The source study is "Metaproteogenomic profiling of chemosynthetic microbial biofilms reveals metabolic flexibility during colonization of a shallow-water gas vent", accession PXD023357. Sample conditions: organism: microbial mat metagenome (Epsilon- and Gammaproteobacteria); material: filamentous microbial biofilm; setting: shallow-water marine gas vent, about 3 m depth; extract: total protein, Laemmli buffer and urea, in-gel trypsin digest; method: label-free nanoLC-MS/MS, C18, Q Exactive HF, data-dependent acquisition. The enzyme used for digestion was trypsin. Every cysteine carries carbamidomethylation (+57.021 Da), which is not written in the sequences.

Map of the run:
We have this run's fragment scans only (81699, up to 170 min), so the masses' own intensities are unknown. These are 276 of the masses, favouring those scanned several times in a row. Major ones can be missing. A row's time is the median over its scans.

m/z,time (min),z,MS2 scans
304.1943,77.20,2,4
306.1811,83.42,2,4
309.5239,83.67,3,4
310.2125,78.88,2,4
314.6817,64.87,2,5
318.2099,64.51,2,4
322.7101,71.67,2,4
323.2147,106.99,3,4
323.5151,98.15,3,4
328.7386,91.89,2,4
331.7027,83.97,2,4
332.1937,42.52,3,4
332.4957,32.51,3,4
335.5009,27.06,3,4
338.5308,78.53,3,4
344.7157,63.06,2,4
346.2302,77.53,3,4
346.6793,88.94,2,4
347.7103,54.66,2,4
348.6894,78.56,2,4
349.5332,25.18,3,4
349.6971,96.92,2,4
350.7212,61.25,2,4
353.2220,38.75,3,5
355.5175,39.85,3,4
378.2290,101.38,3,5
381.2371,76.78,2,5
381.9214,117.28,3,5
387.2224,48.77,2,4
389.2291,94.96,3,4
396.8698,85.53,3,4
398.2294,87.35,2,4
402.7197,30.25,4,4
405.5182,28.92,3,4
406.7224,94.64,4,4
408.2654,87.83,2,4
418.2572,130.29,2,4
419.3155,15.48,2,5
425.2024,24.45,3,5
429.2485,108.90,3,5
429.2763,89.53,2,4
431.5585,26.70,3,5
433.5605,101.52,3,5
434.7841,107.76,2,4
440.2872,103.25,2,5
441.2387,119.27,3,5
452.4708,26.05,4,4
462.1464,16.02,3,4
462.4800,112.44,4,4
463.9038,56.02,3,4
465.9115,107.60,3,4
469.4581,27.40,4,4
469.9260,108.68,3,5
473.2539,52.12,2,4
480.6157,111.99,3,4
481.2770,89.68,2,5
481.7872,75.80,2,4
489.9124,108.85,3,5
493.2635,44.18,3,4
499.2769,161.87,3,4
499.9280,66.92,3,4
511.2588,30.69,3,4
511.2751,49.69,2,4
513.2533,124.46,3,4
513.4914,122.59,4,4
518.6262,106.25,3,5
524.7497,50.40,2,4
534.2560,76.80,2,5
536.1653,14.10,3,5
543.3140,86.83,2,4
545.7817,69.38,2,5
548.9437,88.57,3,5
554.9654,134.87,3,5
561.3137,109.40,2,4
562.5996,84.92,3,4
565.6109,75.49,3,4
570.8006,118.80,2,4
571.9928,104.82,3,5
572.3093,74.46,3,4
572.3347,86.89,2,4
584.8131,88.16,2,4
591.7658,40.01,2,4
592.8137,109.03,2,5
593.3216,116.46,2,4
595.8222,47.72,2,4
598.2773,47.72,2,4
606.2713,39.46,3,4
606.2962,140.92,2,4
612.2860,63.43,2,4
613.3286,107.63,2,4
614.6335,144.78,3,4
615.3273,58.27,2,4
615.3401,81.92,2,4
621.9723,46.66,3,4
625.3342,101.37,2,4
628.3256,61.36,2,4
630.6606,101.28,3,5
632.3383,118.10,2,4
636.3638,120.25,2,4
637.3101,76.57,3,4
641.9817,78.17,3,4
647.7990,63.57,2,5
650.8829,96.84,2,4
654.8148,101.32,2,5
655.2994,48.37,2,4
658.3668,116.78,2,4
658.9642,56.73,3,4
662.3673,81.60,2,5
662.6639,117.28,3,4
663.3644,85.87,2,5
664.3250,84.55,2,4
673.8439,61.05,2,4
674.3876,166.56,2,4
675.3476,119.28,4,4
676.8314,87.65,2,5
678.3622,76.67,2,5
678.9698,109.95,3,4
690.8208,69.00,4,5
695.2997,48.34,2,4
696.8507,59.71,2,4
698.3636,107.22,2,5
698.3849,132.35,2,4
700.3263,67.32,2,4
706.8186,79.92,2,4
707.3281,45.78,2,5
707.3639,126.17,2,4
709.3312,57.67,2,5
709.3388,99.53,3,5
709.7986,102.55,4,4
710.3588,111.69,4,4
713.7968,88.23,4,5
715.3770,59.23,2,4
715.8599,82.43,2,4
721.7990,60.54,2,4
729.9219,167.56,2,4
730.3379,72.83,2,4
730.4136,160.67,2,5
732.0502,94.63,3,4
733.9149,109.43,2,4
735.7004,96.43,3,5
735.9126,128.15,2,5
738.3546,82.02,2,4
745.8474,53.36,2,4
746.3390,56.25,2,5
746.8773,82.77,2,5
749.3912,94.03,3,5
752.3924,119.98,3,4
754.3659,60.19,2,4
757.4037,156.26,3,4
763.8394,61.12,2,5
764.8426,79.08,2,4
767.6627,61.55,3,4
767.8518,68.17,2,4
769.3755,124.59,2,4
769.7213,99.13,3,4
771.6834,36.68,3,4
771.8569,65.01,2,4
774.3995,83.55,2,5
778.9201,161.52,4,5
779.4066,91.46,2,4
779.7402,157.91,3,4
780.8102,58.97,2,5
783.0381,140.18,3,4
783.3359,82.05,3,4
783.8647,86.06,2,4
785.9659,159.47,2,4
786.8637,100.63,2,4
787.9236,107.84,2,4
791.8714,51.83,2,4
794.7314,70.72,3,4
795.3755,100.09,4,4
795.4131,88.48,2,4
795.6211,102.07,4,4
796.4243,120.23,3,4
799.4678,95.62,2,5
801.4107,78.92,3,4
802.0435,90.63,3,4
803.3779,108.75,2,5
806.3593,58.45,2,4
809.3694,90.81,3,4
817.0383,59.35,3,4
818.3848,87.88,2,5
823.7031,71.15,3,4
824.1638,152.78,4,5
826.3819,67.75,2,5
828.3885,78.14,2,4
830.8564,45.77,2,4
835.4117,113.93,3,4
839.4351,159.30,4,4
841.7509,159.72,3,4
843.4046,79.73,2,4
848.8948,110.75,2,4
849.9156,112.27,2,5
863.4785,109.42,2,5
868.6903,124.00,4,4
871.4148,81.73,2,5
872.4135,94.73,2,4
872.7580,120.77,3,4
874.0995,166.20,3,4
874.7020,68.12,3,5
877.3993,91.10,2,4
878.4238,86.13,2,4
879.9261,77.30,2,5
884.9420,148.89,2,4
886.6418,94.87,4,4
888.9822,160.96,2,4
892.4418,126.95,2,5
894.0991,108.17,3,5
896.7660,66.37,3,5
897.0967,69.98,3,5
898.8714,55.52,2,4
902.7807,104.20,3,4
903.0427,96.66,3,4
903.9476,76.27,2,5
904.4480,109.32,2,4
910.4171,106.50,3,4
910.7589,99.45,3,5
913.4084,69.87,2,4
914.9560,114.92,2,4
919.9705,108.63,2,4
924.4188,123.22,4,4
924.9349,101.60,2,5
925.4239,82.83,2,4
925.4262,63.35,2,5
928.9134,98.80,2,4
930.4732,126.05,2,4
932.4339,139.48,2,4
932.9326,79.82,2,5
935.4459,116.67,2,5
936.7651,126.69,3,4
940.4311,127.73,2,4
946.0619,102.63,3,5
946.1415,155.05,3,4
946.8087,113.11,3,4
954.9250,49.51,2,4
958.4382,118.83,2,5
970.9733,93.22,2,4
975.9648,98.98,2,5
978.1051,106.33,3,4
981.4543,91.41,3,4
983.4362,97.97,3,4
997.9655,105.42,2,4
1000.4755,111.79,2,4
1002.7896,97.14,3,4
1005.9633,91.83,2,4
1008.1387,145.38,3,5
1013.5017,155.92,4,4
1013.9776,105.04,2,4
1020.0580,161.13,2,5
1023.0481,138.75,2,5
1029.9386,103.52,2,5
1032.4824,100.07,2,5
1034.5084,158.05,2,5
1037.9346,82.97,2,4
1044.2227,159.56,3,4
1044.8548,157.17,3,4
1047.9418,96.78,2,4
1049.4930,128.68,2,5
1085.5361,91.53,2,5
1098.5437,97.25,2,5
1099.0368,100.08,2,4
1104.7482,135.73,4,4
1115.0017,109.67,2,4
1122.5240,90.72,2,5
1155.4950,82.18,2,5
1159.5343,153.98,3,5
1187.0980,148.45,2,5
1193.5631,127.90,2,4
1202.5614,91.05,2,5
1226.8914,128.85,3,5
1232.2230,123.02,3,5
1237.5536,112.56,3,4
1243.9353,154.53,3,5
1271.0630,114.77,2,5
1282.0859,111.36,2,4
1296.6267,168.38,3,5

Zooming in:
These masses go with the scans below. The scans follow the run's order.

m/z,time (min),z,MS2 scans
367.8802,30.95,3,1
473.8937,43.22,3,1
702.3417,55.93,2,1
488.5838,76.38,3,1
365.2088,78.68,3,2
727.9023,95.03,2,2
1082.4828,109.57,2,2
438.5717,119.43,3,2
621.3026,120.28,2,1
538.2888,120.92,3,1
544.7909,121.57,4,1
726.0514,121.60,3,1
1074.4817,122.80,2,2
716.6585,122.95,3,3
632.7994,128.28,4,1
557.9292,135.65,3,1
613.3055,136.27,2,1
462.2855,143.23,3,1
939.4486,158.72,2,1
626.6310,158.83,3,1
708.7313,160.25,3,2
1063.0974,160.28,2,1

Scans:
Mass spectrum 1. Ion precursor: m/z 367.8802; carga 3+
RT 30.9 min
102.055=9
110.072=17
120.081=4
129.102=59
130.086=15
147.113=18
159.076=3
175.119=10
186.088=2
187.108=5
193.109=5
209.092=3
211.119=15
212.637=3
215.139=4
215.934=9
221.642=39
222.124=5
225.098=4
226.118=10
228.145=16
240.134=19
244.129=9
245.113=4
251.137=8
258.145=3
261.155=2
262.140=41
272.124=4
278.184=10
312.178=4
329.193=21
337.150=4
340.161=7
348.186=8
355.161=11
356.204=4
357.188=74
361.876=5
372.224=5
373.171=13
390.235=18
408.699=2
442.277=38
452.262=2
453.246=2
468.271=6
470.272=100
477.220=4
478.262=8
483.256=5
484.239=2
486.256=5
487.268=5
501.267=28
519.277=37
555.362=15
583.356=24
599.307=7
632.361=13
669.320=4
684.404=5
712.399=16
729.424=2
Fragment matches: 147.113 y1 | 262.140 y2 | 390.235 y3 | 519.277 y4 | 632.361 y5 | 228.145 b2 | 357.188 b3 | 470.272 b4 | 583.356 b5 | 712.399 b6 | 478.262 b8²⁺ | 129.102 y1-H2O | 130.086 y1-NH3 | 244.129 y2-H2O | 245.113 y2-NH3 | 372.224 y3-H2O | 187.108 y3-NH3²⁺ | 501.267 y4-H2O | 251.137 y4-H2O²⁺ | 211.119 b2-NH3 | 340.161 b3-NH3 | 452.262 b4-H2O | 453.246 b4-NH3 | 348.186 b6-NH3²⁺ | 329.193 a3 | 442.277 a4 | 555.362 a5 | 684.404 a6 | 361.876 p-H2O³⁺ | 240.134 int EK-H2O | 258.145 int EK | 355.161 int EKD-H2O | 373.171 int EKD | 486.256 int LEKD | 102.055 E immonium
Assignment: ARELLEKDK
Probability: 0.99

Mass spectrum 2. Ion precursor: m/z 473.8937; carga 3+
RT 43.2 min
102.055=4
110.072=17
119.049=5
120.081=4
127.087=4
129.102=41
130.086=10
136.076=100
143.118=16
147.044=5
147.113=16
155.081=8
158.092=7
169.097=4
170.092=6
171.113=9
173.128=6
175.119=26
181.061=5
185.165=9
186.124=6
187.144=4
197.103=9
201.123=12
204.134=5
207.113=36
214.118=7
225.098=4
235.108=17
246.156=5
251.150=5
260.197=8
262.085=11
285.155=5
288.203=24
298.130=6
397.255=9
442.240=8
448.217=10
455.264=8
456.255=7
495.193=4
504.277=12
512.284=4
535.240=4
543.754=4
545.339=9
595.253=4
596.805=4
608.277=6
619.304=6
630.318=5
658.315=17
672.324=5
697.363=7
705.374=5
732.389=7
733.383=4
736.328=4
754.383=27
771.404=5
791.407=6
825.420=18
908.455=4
Fragment matches: 147.113 y1 | 260.197 y2 | 397.255 y3 | 512.284 y4 | 697.363 y6 | 754.383 y7 | 825.420 y8 | 543.754 y10²⁺ | 235.108 b2 | 448.217 b4 | 595.253 b5 | 129.102 y1-H2O | 130.086 y1-NH3 | 908.455 y9-CH4SO | 535.240 y10-NH3²⁺ | 207.113 a2 | 143.118 int AV-CO | 171.113 int AV | 186.124 int VN-CO | 214.118 int VN | 251.150 int HL | 262.085 int NM(ox) | 285.155 int AVN | 110.072 H immonium | 136.076 Y immonium
Assignment: YAVNM(ox)AGGQDHLK
Probability: 0.99

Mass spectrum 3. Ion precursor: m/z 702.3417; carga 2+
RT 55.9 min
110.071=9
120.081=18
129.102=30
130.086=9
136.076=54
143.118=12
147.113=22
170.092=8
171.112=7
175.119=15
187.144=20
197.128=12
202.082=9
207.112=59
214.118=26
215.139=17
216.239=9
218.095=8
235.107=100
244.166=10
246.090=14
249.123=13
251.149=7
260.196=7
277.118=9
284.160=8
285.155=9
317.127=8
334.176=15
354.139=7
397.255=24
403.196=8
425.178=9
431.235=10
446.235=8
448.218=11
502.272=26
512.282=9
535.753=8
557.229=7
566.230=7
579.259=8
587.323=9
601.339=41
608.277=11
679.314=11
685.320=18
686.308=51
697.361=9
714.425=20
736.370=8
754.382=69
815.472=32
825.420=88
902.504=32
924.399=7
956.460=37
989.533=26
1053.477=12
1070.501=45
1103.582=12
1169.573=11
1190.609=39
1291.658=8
Against scan 2, the neutral mass is about 15.99 Da lighter. Recurring here: that scan's b4, y1, y2, y3, y4, y6, y7 and y8. Moved by the same mass, divided by the ion's charge: that scan's b5 to 579.259, y10²⁺ to 535.753.
Fragment matches: 147.113 y1 | 260.196 y2 | 397.255 y3 | 512.282 y4 | 697.361 y6 | 754.382 y7 | 825.420 y8 | 956.460 y9 | 1070.501 y10 | 535.753 y10²⁺ | 1169.573 y11 | 235.107 b2 | 334.176 b3 | 448.218 b4 | 579.259 b5 | 129.102 y1-H2O | 130.086 y1-NH3 | 736.370 y7-H2O | 1053.477 y10-NH3 | 207.112 a2 | 143.118 int AV-CO | 171.112 int AV | 214.118 int VN | 218.095 int NM-CO | 246.090 int NM | 251.149 int HL | 285.155 int AVN | 317.127 int NMA | 110.071 H immonium | 136.076 Y immonium
Assignment: YAVNMAGGQDHLK
Probability: 0.99

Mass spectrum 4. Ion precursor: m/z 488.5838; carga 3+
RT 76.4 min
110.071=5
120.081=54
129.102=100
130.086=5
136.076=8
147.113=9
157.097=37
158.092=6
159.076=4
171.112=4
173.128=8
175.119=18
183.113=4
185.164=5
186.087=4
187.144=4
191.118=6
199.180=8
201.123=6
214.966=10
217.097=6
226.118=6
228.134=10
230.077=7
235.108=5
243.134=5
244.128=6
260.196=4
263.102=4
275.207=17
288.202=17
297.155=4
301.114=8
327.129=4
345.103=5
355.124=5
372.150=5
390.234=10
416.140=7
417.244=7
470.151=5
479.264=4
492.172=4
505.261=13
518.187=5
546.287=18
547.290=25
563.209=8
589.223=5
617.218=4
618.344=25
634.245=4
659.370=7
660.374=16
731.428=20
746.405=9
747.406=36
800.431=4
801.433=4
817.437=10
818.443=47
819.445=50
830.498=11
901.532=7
Fragment matches: 147.113 y1 | 275.207 y2 | 390.234 y3 | 505.261 y4 | 618.344 y5 | 731.428 y6 | 830.498 y7 | 901.532 y8 | 263.102 b2 | 492.172 b4 | 563.209 b5 | 634.245 b6 | 129.102 y1-H2O | 130.086 y1-NH3 | 244.128 y4-H2O²⁺ | 617.218 b6-NH3 | 235.108 a2 | 301.114 int DNA | 345.103 int DDN | 372.150 int DNAA | 416.140 int DDNA | 120.081 F immonium
Assignment: FDDNAAVIIDDKK
Probability: 0.99
Likely co-fragmented peptide: GVASIEELR (2+, m/z 487.27): 157.097 b2 | 175.119 y1 | 228.134 b3 | 288.202 y2 | 417.244 y3 | 546.287 y4 | 659.370 y5 | 746.405 y6 | 817.437 y7

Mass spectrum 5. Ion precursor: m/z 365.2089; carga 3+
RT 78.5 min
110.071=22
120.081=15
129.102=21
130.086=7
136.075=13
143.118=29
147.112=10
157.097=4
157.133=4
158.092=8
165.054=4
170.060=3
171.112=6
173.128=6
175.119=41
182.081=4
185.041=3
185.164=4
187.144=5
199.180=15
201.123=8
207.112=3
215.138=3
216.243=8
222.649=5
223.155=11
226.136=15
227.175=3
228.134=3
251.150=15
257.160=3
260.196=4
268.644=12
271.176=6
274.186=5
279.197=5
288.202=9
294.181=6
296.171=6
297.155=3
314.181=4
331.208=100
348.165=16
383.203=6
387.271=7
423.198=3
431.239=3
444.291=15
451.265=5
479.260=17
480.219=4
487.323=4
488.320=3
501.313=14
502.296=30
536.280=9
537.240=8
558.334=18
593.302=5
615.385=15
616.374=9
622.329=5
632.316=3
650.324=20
Fragment matches: 175.119 y1 | 274.186 y2 | 331.208 y3 | 444.291 y4 | 222.649 y4²⁺ | 501.313 y5 | 558.334 y6 | 251.150 b2 | 479.260 b4 | 536.280 b5 | 268.644 b5²⁺ | 593.302 b6 | 297.155 b6²⁺ | 650.324 b7 | 158.092 y1-NH3 | 257.160 y2-NH3 | 314.181 y3-NH3 | 348.165 b3-H2O | 632.316 b7-H2O | 223.155 a2 | 451.265 a4 | 622.329 a7 | 129.102 int GV-CO | 143.118 int LG-CO | 157.097 int GV | 171.112 int LG | 228.134 int LGG | 110.071 H immonium
Assignment: HIDLGGGLGVR
Probability: 0.99

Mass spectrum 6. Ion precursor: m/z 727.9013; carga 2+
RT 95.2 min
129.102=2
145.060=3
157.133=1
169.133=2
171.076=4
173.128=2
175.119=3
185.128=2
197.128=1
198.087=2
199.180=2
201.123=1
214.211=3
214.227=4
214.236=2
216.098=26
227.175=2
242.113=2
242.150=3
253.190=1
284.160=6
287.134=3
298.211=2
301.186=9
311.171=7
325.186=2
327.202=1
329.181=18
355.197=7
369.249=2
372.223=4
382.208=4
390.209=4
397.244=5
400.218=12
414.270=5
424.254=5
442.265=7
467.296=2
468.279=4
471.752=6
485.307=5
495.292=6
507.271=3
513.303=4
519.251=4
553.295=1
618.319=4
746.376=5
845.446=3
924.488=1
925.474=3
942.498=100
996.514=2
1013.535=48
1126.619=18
Fragment matches: 175.119 y1 | 390.209 y3 | 519.251 y4 | 618.319 y5 | 746.376 y6 | 845.446 y7 | 942.498 y8 | 471.752 y8²⁺ | 1013.535 y9 | 507.271 y9²⁺ | 1126.619 y10 | 145.060 b2 | 216.098 b3 | 329.181 b4 | 442.265 b5 | 513.303 b6 | 924.488 y8-H2O | 925.474 y8-NH3 | 996.514 y9-NH3 | 198.087 b3-H2O | 311.171 b4-H2O | 424.254 b5-H2O | 495.292 b6-H2O | 301.186 a4 | 414.270 a5 | 485.307 a6 | 157.133 int AL-CO | 169.133 int PV-CO | 185.128 int AL | 197.128 int PV | 199.180 int LL-CO | 227.175 int LL | 242.150 int GAL | 298.211 int ALL | 325.186 int PVQ | 327.202 int VQV | 369.249 int ALLA | 553.295 int PVQVE
Assignment: SGALLAPVQVESQR
Probability: 0.99

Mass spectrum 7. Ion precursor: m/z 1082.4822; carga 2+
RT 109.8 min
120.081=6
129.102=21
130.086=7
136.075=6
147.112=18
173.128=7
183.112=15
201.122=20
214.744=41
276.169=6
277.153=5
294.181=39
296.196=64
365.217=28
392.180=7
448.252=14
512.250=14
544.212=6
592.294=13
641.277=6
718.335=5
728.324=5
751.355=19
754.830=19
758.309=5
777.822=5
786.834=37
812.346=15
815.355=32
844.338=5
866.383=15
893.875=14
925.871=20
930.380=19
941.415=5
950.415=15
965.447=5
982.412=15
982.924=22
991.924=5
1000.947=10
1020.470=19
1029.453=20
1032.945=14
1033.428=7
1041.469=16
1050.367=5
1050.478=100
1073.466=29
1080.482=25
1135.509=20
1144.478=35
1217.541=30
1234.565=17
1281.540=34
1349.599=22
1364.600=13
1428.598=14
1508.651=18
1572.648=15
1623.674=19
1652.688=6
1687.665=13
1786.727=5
Fragment matches: 147.112 y1 | 294.181 y2 | 365.217 y3 | 512.250 y4 | 728.324 y6 | 815.355 y7 | 930.380 y8 | 1029.453 y9 | 1144.478 y10 | 1281.540 y11 | 641.277 y11²⁺ | 1428.598 y12 | 758.309 y13²⁺ | 1572.648 y14 | 786.834 y14²⁺ | 1687.665 y15 | 844.338 y15²⁺ | 925.871 y16²⁺ | 982.412 y17²⁺ | 1032.945 y18²⁺ | 201.122 b2 | 592.294 b5 | 1020.470 b9 | 1135.509 b10 | 1234.565 b11 | 1349.599 b12 | 1652.688 b15 | 129.102 y1-H2O | 130.086 y1-NH3 | 276.169 y2-H2O | 277.153 y2-NH3 | 448.252 y4-CH4SO | 751.355 y7-CH4SO | 866.383 y8-CH4SO | 965.447 y9-CH4SO | 1080.482 y10-CH4SO | 1217.541 y11-CH4SO | 1364.600 y12-CH4SO | 1508.651 y14-CH4SO | 754.830 y14-CH4SO²⁺ | 777.822 y14-H2O²⁺ | 1623.674 y15-CH4SO | 812.346 y15-CH4SO²⁺ | 893.875 y16-CH4SO²⁺ | 950.415 y17-CH4SO²⁺ | 1000.947 y18-CH4SO²⁺ | 183.112 b2-H2O | 296.196 b3-H2O | 718.335 b7-H2O | 173.128 a2 | 1050.478 p-CH4SO²⁺ | 1073.466 p-H2O²⁺ | 392.180 int LYD | 120.081 F immonium | 136.075 Y immonium
Assignment: VTLYDGSFHDVDSSEM(ox)AFK
Probability: 0.99

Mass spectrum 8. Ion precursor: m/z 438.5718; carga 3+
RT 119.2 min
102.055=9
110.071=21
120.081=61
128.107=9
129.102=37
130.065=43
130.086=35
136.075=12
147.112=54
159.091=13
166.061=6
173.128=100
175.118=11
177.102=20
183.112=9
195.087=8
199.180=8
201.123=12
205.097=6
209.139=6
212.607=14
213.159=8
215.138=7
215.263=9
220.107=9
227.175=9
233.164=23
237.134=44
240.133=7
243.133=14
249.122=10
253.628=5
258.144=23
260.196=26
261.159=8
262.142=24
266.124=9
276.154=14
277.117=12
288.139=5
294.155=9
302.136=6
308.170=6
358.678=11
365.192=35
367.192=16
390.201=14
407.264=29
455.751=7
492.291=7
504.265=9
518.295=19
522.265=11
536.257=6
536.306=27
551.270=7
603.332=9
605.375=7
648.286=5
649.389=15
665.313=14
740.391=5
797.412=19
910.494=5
Fragment matches: nothing assigned
Assignment: unassigned

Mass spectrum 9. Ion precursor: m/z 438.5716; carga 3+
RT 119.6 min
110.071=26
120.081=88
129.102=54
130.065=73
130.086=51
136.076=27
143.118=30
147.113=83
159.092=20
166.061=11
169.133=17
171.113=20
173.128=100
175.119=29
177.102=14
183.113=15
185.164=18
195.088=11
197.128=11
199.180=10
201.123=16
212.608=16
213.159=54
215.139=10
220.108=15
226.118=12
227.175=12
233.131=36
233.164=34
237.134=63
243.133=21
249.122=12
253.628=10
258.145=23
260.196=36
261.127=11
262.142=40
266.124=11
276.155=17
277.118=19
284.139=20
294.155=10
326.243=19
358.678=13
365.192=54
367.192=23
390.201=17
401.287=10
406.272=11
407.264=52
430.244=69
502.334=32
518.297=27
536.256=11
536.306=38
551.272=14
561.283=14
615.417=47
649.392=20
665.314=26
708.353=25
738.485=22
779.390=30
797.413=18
Fragment matches: nothing assigned
Assignment: no peptide assigned

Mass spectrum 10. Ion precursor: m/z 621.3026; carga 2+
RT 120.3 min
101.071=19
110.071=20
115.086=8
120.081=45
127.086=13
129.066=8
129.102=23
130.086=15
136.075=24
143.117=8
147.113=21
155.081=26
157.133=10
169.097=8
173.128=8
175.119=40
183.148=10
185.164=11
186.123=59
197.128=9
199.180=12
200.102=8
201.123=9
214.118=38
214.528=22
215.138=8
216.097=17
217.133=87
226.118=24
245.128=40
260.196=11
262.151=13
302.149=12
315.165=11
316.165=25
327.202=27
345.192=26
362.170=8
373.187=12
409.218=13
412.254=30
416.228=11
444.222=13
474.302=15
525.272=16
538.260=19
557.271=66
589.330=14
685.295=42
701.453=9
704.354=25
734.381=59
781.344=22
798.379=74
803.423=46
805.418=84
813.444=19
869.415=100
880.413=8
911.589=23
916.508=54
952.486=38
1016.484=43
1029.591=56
Fragment matches: 175.119 y1 | 262.151 y2 | 409.218 y3 | 538.260 y4 | 685.295 y5 | 798.379 y6 | 869.415 y7 | 1016.484 y8 | 557.271 y9²⁺ | 129.066 b2 | 226.118 b3 | 373.187 b4 | 444.222 b5 | 734.381 y6-CH4SO | 805.418 y7-CH4SO | 952.486 y8-CH4SO | 525.272 y9-CH4SO²⁺ | 101.071 a2 | 345.192 a4 | 416.228 a5 | 302.149 int GPF | 316.165 int PFA | 120.081 F immonium
Assignment: AGPFALM(ox)EFSR
Probability: 0.99
Likely co-fragmented peptide: NVLLVDDSIVR (2+, m/z 621.86): 214.118 b2 | 327.202 b3 | 474.302 y4 | 589.330 y5 | 704.354 y6 | 803.423 y7 | 916.508 y8 | 1029.591 y9

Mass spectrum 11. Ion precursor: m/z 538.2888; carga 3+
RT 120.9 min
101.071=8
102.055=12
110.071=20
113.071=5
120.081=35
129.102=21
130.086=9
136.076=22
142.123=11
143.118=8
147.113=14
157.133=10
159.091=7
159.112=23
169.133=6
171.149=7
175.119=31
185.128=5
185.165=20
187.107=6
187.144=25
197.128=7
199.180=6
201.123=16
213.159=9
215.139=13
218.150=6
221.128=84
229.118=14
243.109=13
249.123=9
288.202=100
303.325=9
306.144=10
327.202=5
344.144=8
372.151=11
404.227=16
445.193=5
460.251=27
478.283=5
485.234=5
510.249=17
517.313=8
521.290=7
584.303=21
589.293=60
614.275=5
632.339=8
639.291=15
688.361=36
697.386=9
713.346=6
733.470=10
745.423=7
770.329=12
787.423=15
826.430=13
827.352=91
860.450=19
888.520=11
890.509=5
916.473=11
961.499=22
Fragment matches: 175.119 y1 | 288.202 y2 | 460.251 y4 | 589.293 y5 | 688.361 y6 | 787.423 y7 | 916.473 y8 | 213.159 b2 | 327.202 b3 | 584.303 b5 | 697.386 b6 | 826.430 b7 | 185.165 a2 | 372.151 int NQE | 485.234 int NQEI | 101.071 Q immonium | 102.055 E immonium
Assignment: IVNQEIEVVEGDIR
Probability: 0.99
Likely co-fragmented peptide: TFGMEGMFR (2+, m/z 538.24): 249.123 b2 | 306.144 b3 | 510.249 y4 | 639.291 y5 | 770.329 y6 | 827.352 y7

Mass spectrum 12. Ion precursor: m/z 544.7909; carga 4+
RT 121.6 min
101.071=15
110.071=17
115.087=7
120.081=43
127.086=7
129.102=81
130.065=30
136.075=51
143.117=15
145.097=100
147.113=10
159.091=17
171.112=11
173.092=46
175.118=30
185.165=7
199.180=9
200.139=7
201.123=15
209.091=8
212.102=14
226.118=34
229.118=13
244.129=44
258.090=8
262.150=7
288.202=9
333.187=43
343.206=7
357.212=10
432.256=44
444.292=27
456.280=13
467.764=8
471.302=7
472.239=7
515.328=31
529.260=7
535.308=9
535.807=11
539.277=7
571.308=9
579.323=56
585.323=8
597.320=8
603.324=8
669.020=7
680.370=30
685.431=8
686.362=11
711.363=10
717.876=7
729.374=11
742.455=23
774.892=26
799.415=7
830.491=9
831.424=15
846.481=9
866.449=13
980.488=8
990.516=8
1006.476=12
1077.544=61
Fragment matches: 175.118 y1 | 262.150 y2 | 333.187 y3 | 432.256 y4 | 579.323 y5 | 680.370 y6 | 866.449 y7 | 980.488 y8 | 1077.544 y9 | 539.277 y9²⁺ | 603.324 y10²⁺ | 774.892 y13²⁺ | 597.320 y15³⁺ | 173.092 b2 | 799.415 b14²⁺ | 145.097 a2 | 143.117 int AV-CO | 171.112 int AV | 201.123 int ID-CO | 212.102 int PN | 229.118 int ID | 244.129 int DK | 357.212 int DKI | 456.280 int VDKI | 472.239 int DKID | 120.081 F immonium | 159.091 W immonium
Assignment: TAVDKIDIDKPNWTFVASR
Probability: 0.99

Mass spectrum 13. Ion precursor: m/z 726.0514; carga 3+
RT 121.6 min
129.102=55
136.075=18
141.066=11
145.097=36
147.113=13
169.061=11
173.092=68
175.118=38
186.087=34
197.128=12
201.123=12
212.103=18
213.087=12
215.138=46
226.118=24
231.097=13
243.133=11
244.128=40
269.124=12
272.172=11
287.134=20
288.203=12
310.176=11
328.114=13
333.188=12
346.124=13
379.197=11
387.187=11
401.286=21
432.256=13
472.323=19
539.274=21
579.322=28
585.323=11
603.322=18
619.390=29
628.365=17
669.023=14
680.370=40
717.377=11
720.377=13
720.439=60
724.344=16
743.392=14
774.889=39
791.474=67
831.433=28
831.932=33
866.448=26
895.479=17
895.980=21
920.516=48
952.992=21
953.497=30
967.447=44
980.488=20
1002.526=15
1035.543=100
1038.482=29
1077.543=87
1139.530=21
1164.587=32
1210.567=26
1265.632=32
Same neutral mass as scan 12, in a different charge state and at about the same time. The peaks in common include that scan's y5, y6, y7, y8, y9, y9²⁺, y10²⁺ and y13²⁺.
Fragment matches: 175.118 y1 | 333.188 y3 | 432.256 y4 | 579.322 y5 | 680.370 y6 | 866.448 y7 | 980.488 y8 | 1077.543 y9 | 539.274 y9²⁺ | 603.322 y10²⁺ | 717.377 y12²⁺ | 774.889 y13²⁺ | 831.433 y14²⁺ | 895.479 y15²⁺ | 952.992 y16²⁺ | 1002.526 y17²⁺ | 173.092 b2 | 387.187 b4 | 628.365 b6 | 743.392 b7 | 953.497 b9-H2O | 145.097 a2 | 720.377 p-NH3³⁺ | 831.932 y14²⁺ 13C | 895.980 y15²⁺ 13C
Assignment: TAVDKIDIDKPNWTFVASR
Probability: 0.99

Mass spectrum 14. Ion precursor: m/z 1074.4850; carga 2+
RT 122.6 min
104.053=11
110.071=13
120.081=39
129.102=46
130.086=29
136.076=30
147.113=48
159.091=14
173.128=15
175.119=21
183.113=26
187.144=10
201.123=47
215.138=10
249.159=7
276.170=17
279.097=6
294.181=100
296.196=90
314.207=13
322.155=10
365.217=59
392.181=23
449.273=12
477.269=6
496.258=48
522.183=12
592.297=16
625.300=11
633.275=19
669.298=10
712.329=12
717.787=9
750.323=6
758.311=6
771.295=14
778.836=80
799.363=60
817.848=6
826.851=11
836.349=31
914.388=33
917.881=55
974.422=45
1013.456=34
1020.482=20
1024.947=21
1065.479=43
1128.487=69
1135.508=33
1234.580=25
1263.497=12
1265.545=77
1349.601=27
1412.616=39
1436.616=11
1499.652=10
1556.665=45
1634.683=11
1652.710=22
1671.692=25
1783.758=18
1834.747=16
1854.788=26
Compared with scan 7, this peptide measures about 15.99 Da lighter. The peaks in common include scan 7's b9, b10, b11, b12, b15, y1, y2 and y3. Moved by the same mass: scan 7's y4 to 496.258, y6 to 712.329, y7 to 799.363, y8 to 914.388, y9 to 1013.456.
Fragment matches: 147.113 y1 | 294.181 y2 | 365.217 y3 | 496.258 y4 | 625.300 y5 | 712.329 y6 | 799.363 y7 | 914.388 y8 | 1013.456 y9 | 1128.487 y10 | 1265.545 y11 | 633.275 y11²⁺ | 1412.616 y12 | 1499.652 y13 | 750.323 y13²⁺ | 1556.665 y14 | 778.836 y14²⁺ | 1671.692 y15 | 836.349 y15²⁺ | 1834.747 y16 | 917.881 y16²⁺ | 974.422 y17²⁺ | 1024.947 y18²⁺ | 201.123 b2 | 314.207 b3 | 477.269 b4 | 592.297 b5 | 1020.482 b9 | 1135.508 b10 | 1234.580 b11 | 1349.601 b12 | 1652.710 b15 | 826.851 b15²⁺ | 1783.758 b16 | 1854.788 b17 | 129.102 y1-H2O | 130.086 y1-NH3 | 276.170 y2-H2O | 183.113 b2-H2O | 296.196 b3-H2O | 1634.683 b15-H2O | 817.848 b15-H2O²⁺ | 173.128 a2 | 449.273 a4 | 1065.479 p-H2O²⁺ | 187.144 int TL-CO | 215.138 int TL | 279.097 int YD | 392.181 int LYD | 104.053 M immonium | 110.071 H immonium | 120.081 F immonium | 136.076 Y immonium
Assignment: VTLYDGSFHDVDSSEMAFK
Probability: 0.99

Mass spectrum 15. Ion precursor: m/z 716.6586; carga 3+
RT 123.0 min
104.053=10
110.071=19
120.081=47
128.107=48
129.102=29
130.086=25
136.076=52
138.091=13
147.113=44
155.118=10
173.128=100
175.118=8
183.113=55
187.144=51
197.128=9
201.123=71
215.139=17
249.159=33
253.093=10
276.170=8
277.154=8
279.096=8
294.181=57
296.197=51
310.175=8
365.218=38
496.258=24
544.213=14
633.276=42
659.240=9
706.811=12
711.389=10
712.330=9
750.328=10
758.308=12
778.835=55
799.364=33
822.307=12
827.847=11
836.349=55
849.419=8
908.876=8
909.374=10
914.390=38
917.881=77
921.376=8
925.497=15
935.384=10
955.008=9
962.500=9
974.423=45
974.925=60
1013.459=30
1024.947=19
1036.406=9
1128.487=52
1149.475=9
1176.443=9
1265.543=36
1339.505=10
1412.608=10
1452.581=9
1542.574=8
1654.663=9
The same neutral mass as scan 14, in a different charge state and at about the same time. Shared peaks include that scan's y11²⁺, y12, y13²⁺, y14²⁺, y15²⁺, y16²⁺, y17²⁺ and y18²⁺.
Fragment matches: 147.113 y1 | 294.181 y2 | 365.218 y3 | 183.113 y3²⁺ | 496.258 y4 | 712.330 y6 | 799.364 y7 | 914.390 y8 | 1013.459 y9 | 1128.487 y10 | 1265.543 y11 | 633.276 y11²⁺ | 1412.608 y12 | 706.811 y12²⁺ | 750.328 y13²⁺ | 778.835 y14²⁺ | 836.349 y15²⁺ | 917.881 y16²⁺ | 974.423 y17²⁺ | 1024.947 y18²⁺ | 201.123 b2 | 129.102 y1-H2O | 130.086 y1-NH3 | 276.170 y2-H2O | 277.154 y2-NH3 | 1654.663 y15-NH3 | 908.876 y16-H2O²⁺ | 909.374 y16-NH3²⁺ | 296.197 b3-H2O | 173.128 a2 | 187.144 int TL-CO | 197.128 int TL-H2O | 215.139 int TL | 253.093 int HD | 279.096 int YD | 104.053 M immonium | 110.071 H immonium | 120.081 F immonium | 136.076 Y immonium | 974.925 y17²⁺ 13C
Assignment: VTLYDGSFHDVDSSEMAFK
Probability: 0.99

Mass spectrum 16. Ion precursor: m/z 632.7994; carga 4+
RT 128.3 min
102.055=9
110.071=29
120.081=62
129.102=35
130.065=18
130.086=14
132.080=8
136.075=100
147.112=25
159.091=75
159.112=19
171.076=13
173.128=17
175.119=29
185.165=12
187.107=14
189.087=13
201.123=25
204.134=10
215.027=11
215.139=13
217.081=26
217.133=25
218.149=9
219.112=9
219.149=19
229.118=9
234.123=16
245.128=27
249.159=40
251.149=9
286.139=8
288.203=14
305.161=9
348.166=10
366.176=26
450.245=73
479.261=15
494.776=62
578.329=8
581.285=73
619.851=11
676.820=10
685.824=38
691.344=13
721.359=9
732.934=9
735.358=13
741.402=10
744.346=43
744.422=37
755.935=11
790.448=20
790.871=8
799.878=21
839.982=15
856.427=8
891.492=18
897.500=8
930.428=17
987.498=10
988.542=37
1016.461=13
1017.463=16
Fragment matches: 175.119 y1 | 450.245 y4 | 581.285 y5 | 744.346 y6 | 930.428 y7 | 229.118 b2 | 366.176 b3 | 479.261 b4 | 578.329 b5 | 987.498 b9 | 685.824 b13²⁺ | 735.358 b14²⁺ | 799.878 b15²⁺ | 305.161 y2-NH3 | 1016.461 y18-H2O²⁺ | 348.166 b3-H2O | 676.820 b13-H2O²⁺ | 790.871 b15-H2O²⁺ | 102.055 a1 | 201.123 a2 | 159.112 int VS-CO | 187.107 int VS | 219.112 int AF | 251.149 int HI | 286.139 int GVE | 110.071 H immonium | 120.081 F immonium | 136.075 Y immonium | 159.091 W immonium
Assignment: EVHIVSAHNPNDGVEWYMGAFR
Probability: 0.99

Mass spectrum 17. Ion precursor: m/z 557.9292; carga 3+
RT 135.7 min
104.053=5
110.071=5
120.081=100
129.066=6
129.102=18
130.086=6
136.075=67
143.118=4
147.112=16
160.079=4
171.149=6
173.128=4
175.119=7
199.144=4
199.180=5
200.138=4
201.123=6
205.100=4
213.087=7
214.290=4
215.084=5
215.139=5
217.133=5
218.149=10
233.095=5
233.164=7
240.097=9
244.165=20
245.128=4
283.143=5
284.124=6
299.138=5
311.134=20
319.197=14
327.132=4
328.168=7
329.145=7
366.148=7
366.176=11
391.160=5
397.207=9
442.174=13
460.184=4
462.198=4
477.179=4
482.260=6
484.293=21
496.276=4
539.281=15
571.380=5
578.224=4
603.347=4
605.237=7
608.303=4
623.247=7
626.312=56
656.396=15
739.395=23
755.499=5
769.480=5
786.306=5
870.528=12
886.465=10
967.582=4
Fragment matches: 147.112 y1 | 218.149 y2 | 319.197 y3 | 482.260 y4 | 539.281 y5 | 626.312 y6 | 739.395 y7 | 886.465 y8 | 329.145 b3 | 460.184 b4 | 623.247 b5 | 786.306 b6 | 129.102 y1-H2O | 130.086 y1-NH3 | 200.138 y2-H2O | 201.123 y2-NH3 | 608.303 y6-H2O | 240.097 b2-H2O | 311.134 b3-H2O | 442.174 b4-H2O | 605.237 b5-H2O | 299.138 int YY-CO | 327.132 int YY | 366.148 int AMY | 104.053 M immonium | 120.081 F immonium | 136.075 Y immonium
Assignment: EQAMYYFLSGYTAK
Probability: 0.99

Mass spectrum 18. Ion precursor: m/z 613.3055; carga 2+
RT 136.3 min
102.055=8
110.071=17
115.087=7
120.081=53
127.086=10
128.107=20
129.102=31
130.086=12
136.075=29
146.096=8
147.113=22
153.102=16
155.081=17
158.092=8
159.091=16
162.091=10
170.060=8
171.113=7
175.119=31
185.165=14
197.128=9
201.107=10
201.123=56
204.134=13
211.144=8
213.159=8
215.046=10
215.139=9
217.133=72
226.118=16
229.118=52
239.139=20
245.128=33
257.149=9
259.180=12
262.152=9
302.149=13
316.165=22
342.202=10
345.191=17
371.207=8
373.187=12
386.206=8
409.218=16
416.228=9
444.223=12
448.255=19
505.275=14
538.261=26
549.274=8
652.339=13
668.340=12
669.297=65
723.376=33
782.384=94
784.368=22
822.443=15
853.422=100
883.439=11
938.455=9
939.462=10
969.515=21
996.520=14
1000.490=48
Relative to scan 10, this peptide measures about 15.99 Da lighter. Shared peaks include scan 10's b3, b4, b5, y1, y2, y3 and y4. Shifted by that mass, divided by the ion's charge: scan 10's y5 to 669.297, y6 to 782.384, y7 to 853.422, y8 to 1000.490, y9²⁺ to 549.274.
Fragment matches: 175.119 y1 | 262.152 y2 | 409.218 y3 | 538.261 y4 | 669.297 y5 | 782.384 y6 | 853.422 y7 | 1000.490 y8 | 549.274 y9²⁺ | 226.118 b3 | 373.187 b4 | 444.223 b5 | 158.092 y1-NH3 | 345.191 a4 | 416.228 a5 | 302.149 int GPF | 316.165 int PFA | 102.055 E immonium | 120.081 F immonium
Assignment: AGPFALMEFSR
Probability: 0.99

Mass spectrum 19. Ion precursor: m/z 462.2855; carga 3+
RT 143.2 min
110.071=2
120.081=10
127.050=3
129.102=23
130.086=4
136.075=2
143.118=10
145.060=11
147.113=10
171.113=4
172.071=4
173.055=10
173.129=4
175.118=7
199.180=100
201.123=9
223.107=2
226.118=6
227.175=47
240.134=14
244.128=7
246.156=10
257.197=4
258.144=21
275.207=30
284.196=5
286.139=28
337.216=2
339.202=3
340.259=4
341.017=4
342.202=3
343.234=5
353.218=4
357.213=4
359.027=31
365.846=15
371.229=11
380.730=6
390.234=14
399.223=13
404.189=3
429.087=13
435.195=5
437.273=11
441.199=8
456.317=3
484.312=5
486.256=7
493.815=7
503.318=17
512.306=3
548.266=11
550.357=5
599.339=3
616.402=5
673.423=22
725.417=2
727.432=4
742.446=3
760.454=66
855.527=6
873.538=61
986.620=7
Fragment matches: 147.113 y1 | 275.207 y2 | 390.234 y3 | 503.318 y4 | 616.402 y5 | 673.423 y6 | 337.216 y6²⁺ | 760.454 y7 | 380.730 y7²⁺ | 873.538 y8 | 437.273 y8²⁺ | 986.620 y9 | 493.815 y9²⁺ | 550.357 y10²⁺ | 173.055 b2 | 286.139 b3 | 399.223 b4 | 512.306 b5 | 129.102 y1-H2O | 130.086 y1-NH3 | 257.197 y2-H2O | 742.446 y7-H2O | 855.527 y8-H2O | 145.060 a2 | 258.144 a3 | 371.229 a4 | 484.312 a5 | 143.118 int GI-CO | 171.113 int GI | 173.129 int LS-CO | 199.180 int IL-CO | 201.123 int LS | 227.175 int IL | 244.128 int DK | 284.196 int GIL | 340.259 int ILI | 342.202 int ILD | 357.213 int LDK
Assignment: DGILILSGILDKK
Probability: 0.99

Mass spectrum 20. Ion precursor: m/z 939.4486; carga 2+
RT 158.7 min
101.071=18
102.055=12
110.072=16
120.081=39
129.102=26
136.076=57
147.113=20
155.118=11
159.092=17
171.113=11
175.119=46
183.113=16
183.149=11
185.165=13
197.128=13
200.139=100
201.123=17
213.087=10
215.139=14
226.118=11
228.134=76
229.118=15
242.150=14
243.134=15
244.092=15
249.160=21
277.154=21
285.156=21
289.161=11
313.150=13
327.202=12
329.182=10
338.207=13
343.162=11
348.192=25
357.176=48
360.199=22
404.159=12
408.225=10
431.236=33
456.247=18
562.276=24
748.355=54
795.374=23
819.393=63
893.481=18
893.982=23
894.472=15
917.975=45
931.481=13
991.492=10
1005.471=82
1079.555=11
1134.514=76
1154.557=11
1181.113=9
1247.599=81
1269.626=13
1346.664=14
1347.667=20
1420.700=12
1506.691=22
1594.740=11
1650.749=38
Fragment matches: 175.119 y1 | 289.161 y2 | 360.199 y3 | 431.236 y4 | 562.276 y5 | 748.355 y6 | 819.393 y7 | 1005.471 y8 | 1134.514 y9 | 1247.599 y10 | 1346.664 y11 | 1506.691 y12 | 1650.749 y14 | 228.134 b2 | 285.156 b3 | 200.139 a2 | 171.113 int LG | 215.139 int IE-CO | 243.134 int IE | 404.159 int GSCV | 102.055 E immonium | 159.092 W immonium | 1347.667 y11 13C
Assignment: NLGSCVIEWAWMAANR
Probability: 0.90

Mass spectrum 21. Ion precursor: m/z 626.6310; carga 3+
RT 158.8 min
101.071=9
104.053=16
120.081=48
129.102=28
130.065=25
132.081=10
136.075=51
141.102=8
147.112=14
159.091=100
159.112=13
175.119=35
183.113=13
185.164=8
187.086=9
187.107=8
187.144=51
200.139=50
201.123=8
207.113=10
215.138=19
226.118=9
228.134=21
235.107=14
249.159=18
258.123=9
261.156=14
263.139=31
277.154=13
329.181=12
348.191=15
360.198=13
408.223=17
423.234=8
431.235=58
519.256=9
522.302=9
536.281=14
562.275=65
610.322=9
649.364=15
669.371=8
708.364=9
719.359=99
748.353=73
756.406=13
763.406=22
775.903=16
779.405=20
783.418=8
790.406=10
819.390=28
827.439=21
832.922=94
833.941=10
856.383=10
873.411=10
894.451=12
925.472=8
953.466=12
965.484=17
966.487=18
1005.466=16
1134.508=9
The same neutral mass as scan 20, at another charge and at about the same time. Shared peaks include that scan's y1, y3, y4, y5, y6, y7, y8 and y9.
Fragment matches: 175.119 y1 | 360.198 y3 | 431.235 y4 | 562.275 y5 | 748.353 y6 | 819.390 y7 | 1005.466 y8 | 1134.508 y9 | 228.134 b2 | 873.411 b8 | 856.383 b8-NH3 | 200.139 a2 | 104.053 M immonium | 159.091 W immonium
Assignment: NLGSCVIEWAWMAANR
Probability: 0.99

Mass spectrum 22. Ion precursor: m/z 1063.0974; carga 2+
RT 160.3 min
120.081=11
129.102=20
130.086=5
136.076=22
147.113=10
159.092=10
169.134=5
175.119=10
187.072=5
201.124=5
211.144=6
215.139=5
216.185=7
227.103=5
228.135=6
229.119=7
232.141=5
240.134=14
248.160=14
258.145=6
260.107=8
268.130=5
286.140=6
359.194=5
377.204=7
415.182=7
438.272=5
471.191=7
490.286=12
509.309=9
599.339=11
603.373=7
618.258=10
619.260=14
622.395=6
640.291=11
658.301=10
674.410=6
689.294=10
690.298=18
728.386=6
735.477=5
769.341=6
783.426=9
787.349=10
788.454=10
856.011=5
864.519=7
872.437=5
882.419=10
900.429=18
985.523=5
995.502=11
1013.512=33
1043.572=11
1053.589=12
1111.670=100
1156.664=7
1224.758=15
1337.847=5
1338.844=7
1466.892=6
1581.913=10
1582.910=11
Fragment matches: 147.113 y1 | 248.160 y2 | 377.204 y3 | 490.286 y4 | 603.373 y5 | 674.410 y6 | 788.454 y7 | 1111.670 y10 | 1224.758 y11 | 1337.847 y12 | 1466.892 y13 | 1581.913 y14 | 187.072 b2 | 286.140 b3 | 415.182 b4 | 658.301 b6 | 787.349 b7 | 900.429 b8 | 1013.512 b9 | 129.102 y1-H2O | 130.086 y1-NH3 | 359.194 y3-H2O | 268.130 b3-H2O | 640.291 b6-H2O | 769.341 b7-H2O | 882.419 b8-H2O | 995.502 b9-H2O | 258.145 a3 | 872.437 a8 | 985.523 a9 | 1053.589 p-H2O²⁺ | 201.124 int VE-CO | 211.144 int IP | 228.135 int LN | 229.119 int VE | 438.272 int PLLN | 509.309 int PLLNA | 622.395 int PLLNAI | 1338.844 y12 13C | 1582.910 y14 13C
Assignment: EGVEKDELIPLLNAILETK at M+1
Probability: 0.99

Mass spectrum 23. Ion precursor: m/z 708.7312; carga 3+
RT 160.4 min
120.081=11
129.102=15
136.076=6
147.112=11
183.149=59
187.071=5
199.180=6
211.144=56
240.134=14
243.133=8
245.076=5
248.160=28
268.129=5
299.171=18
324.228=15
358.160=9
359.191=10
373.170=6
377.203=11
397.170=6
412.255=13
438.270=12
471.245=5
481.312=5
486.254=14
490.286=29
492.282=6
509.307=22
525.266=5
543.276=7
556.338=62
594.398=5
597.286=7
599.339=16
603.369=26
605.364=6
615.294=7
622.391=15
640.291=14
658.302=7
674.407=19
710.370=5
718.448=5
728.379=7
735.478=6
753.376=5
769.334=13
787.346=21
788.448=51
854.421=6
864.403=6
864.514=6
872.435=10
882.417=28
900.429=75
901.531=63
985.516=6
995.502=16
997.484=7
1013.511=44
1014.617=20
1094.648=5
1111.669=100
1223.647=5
Fragment matches: 147.112 y1 | 248.160 y2 | 377.203 y3 | 490.286 y4 | 603.369 y5 | 674.407 y6 | 788.448 y7 | 901.531 y8 | 1014.617 y9 | 1111.669 y10 | 556.338 y10²⁺ | 187.071 b2 | 543.276 b5 | 658.302 b6 | 787.346 b7 | 900.429 b8 | 1013.511 b9 | 1223.647 b11 | 129.102 y1-H2O | 359.191 y3-H2O | 1094.648 y10-NH3 | 268.129 b3-H2O | 397.170 b4-H2O | 525.266 b5-H2O | 640.291 b6-H2O | 769.334 b7-H2O | 882.417 b8-H2O | 995.502 b9-H2O | 872.435 a8 | 985.516 a9 | 183.149 int IP-CO | 211.144 int IP | 243.133 int EL | 245.076 int DE | 299.171 int LNA | 324.228 int LIP | 358.160 int DEL | 373.170 int EKD | 412.255 int LLNA | 438.270 int PLLN | 471.245 int DELI | 486.254 int KDEL | 509.307 int PLLNA | 622.391 int PLLNAI
Assignment: EGVEKDELIPLLNAILETK
Probability: 0.99

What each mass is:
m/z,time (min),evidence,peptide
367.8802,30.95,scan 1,ARELLEKDK
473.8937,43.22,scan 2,YAVNM(ox)AGGQDHLK
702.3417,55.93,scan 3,YAVNMAGGQDHLK
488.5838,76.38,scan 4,FDDNAAVIIDDKK
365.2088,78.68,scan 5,HIDLGGGLGVR
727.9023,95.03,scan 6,SGALLAPVQVESQR
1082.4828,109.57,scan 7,VTLYDGSFHDVDSSEM(ox)AFK
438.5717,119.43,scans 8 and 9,no label
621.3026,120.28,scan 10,AGPFALM(ox)EFSR
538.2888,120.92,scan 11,IVNQEIEVVEGDIR
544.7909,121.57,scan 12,TAVDKIDIDKPNWTFVASR
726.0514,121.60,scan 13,TAVDKIDIDKPNWTFVASR
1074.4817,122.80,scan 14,VTLYDGSFHDVDSSEMAFK
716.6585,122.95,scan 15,VTLYDGSFHDVDSSEMAFK
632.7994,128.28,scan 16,EVHIVSAHNPNDGVEWYMGAFR
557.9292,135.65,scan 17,EQAMYYFLSGYTAK
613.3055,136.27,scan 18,AGPFALMEFSR
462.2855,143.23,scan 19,DGILILSGILDKK
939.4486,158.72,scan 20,NLGSCVIEWAWMAANR
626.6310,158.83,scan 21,NLGSCVIEWAWMAANR
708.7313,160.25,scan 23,EGVEKDELIPLLNAILETK
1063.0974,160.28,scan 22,EGVEKDELIPLLNAILETK at M+1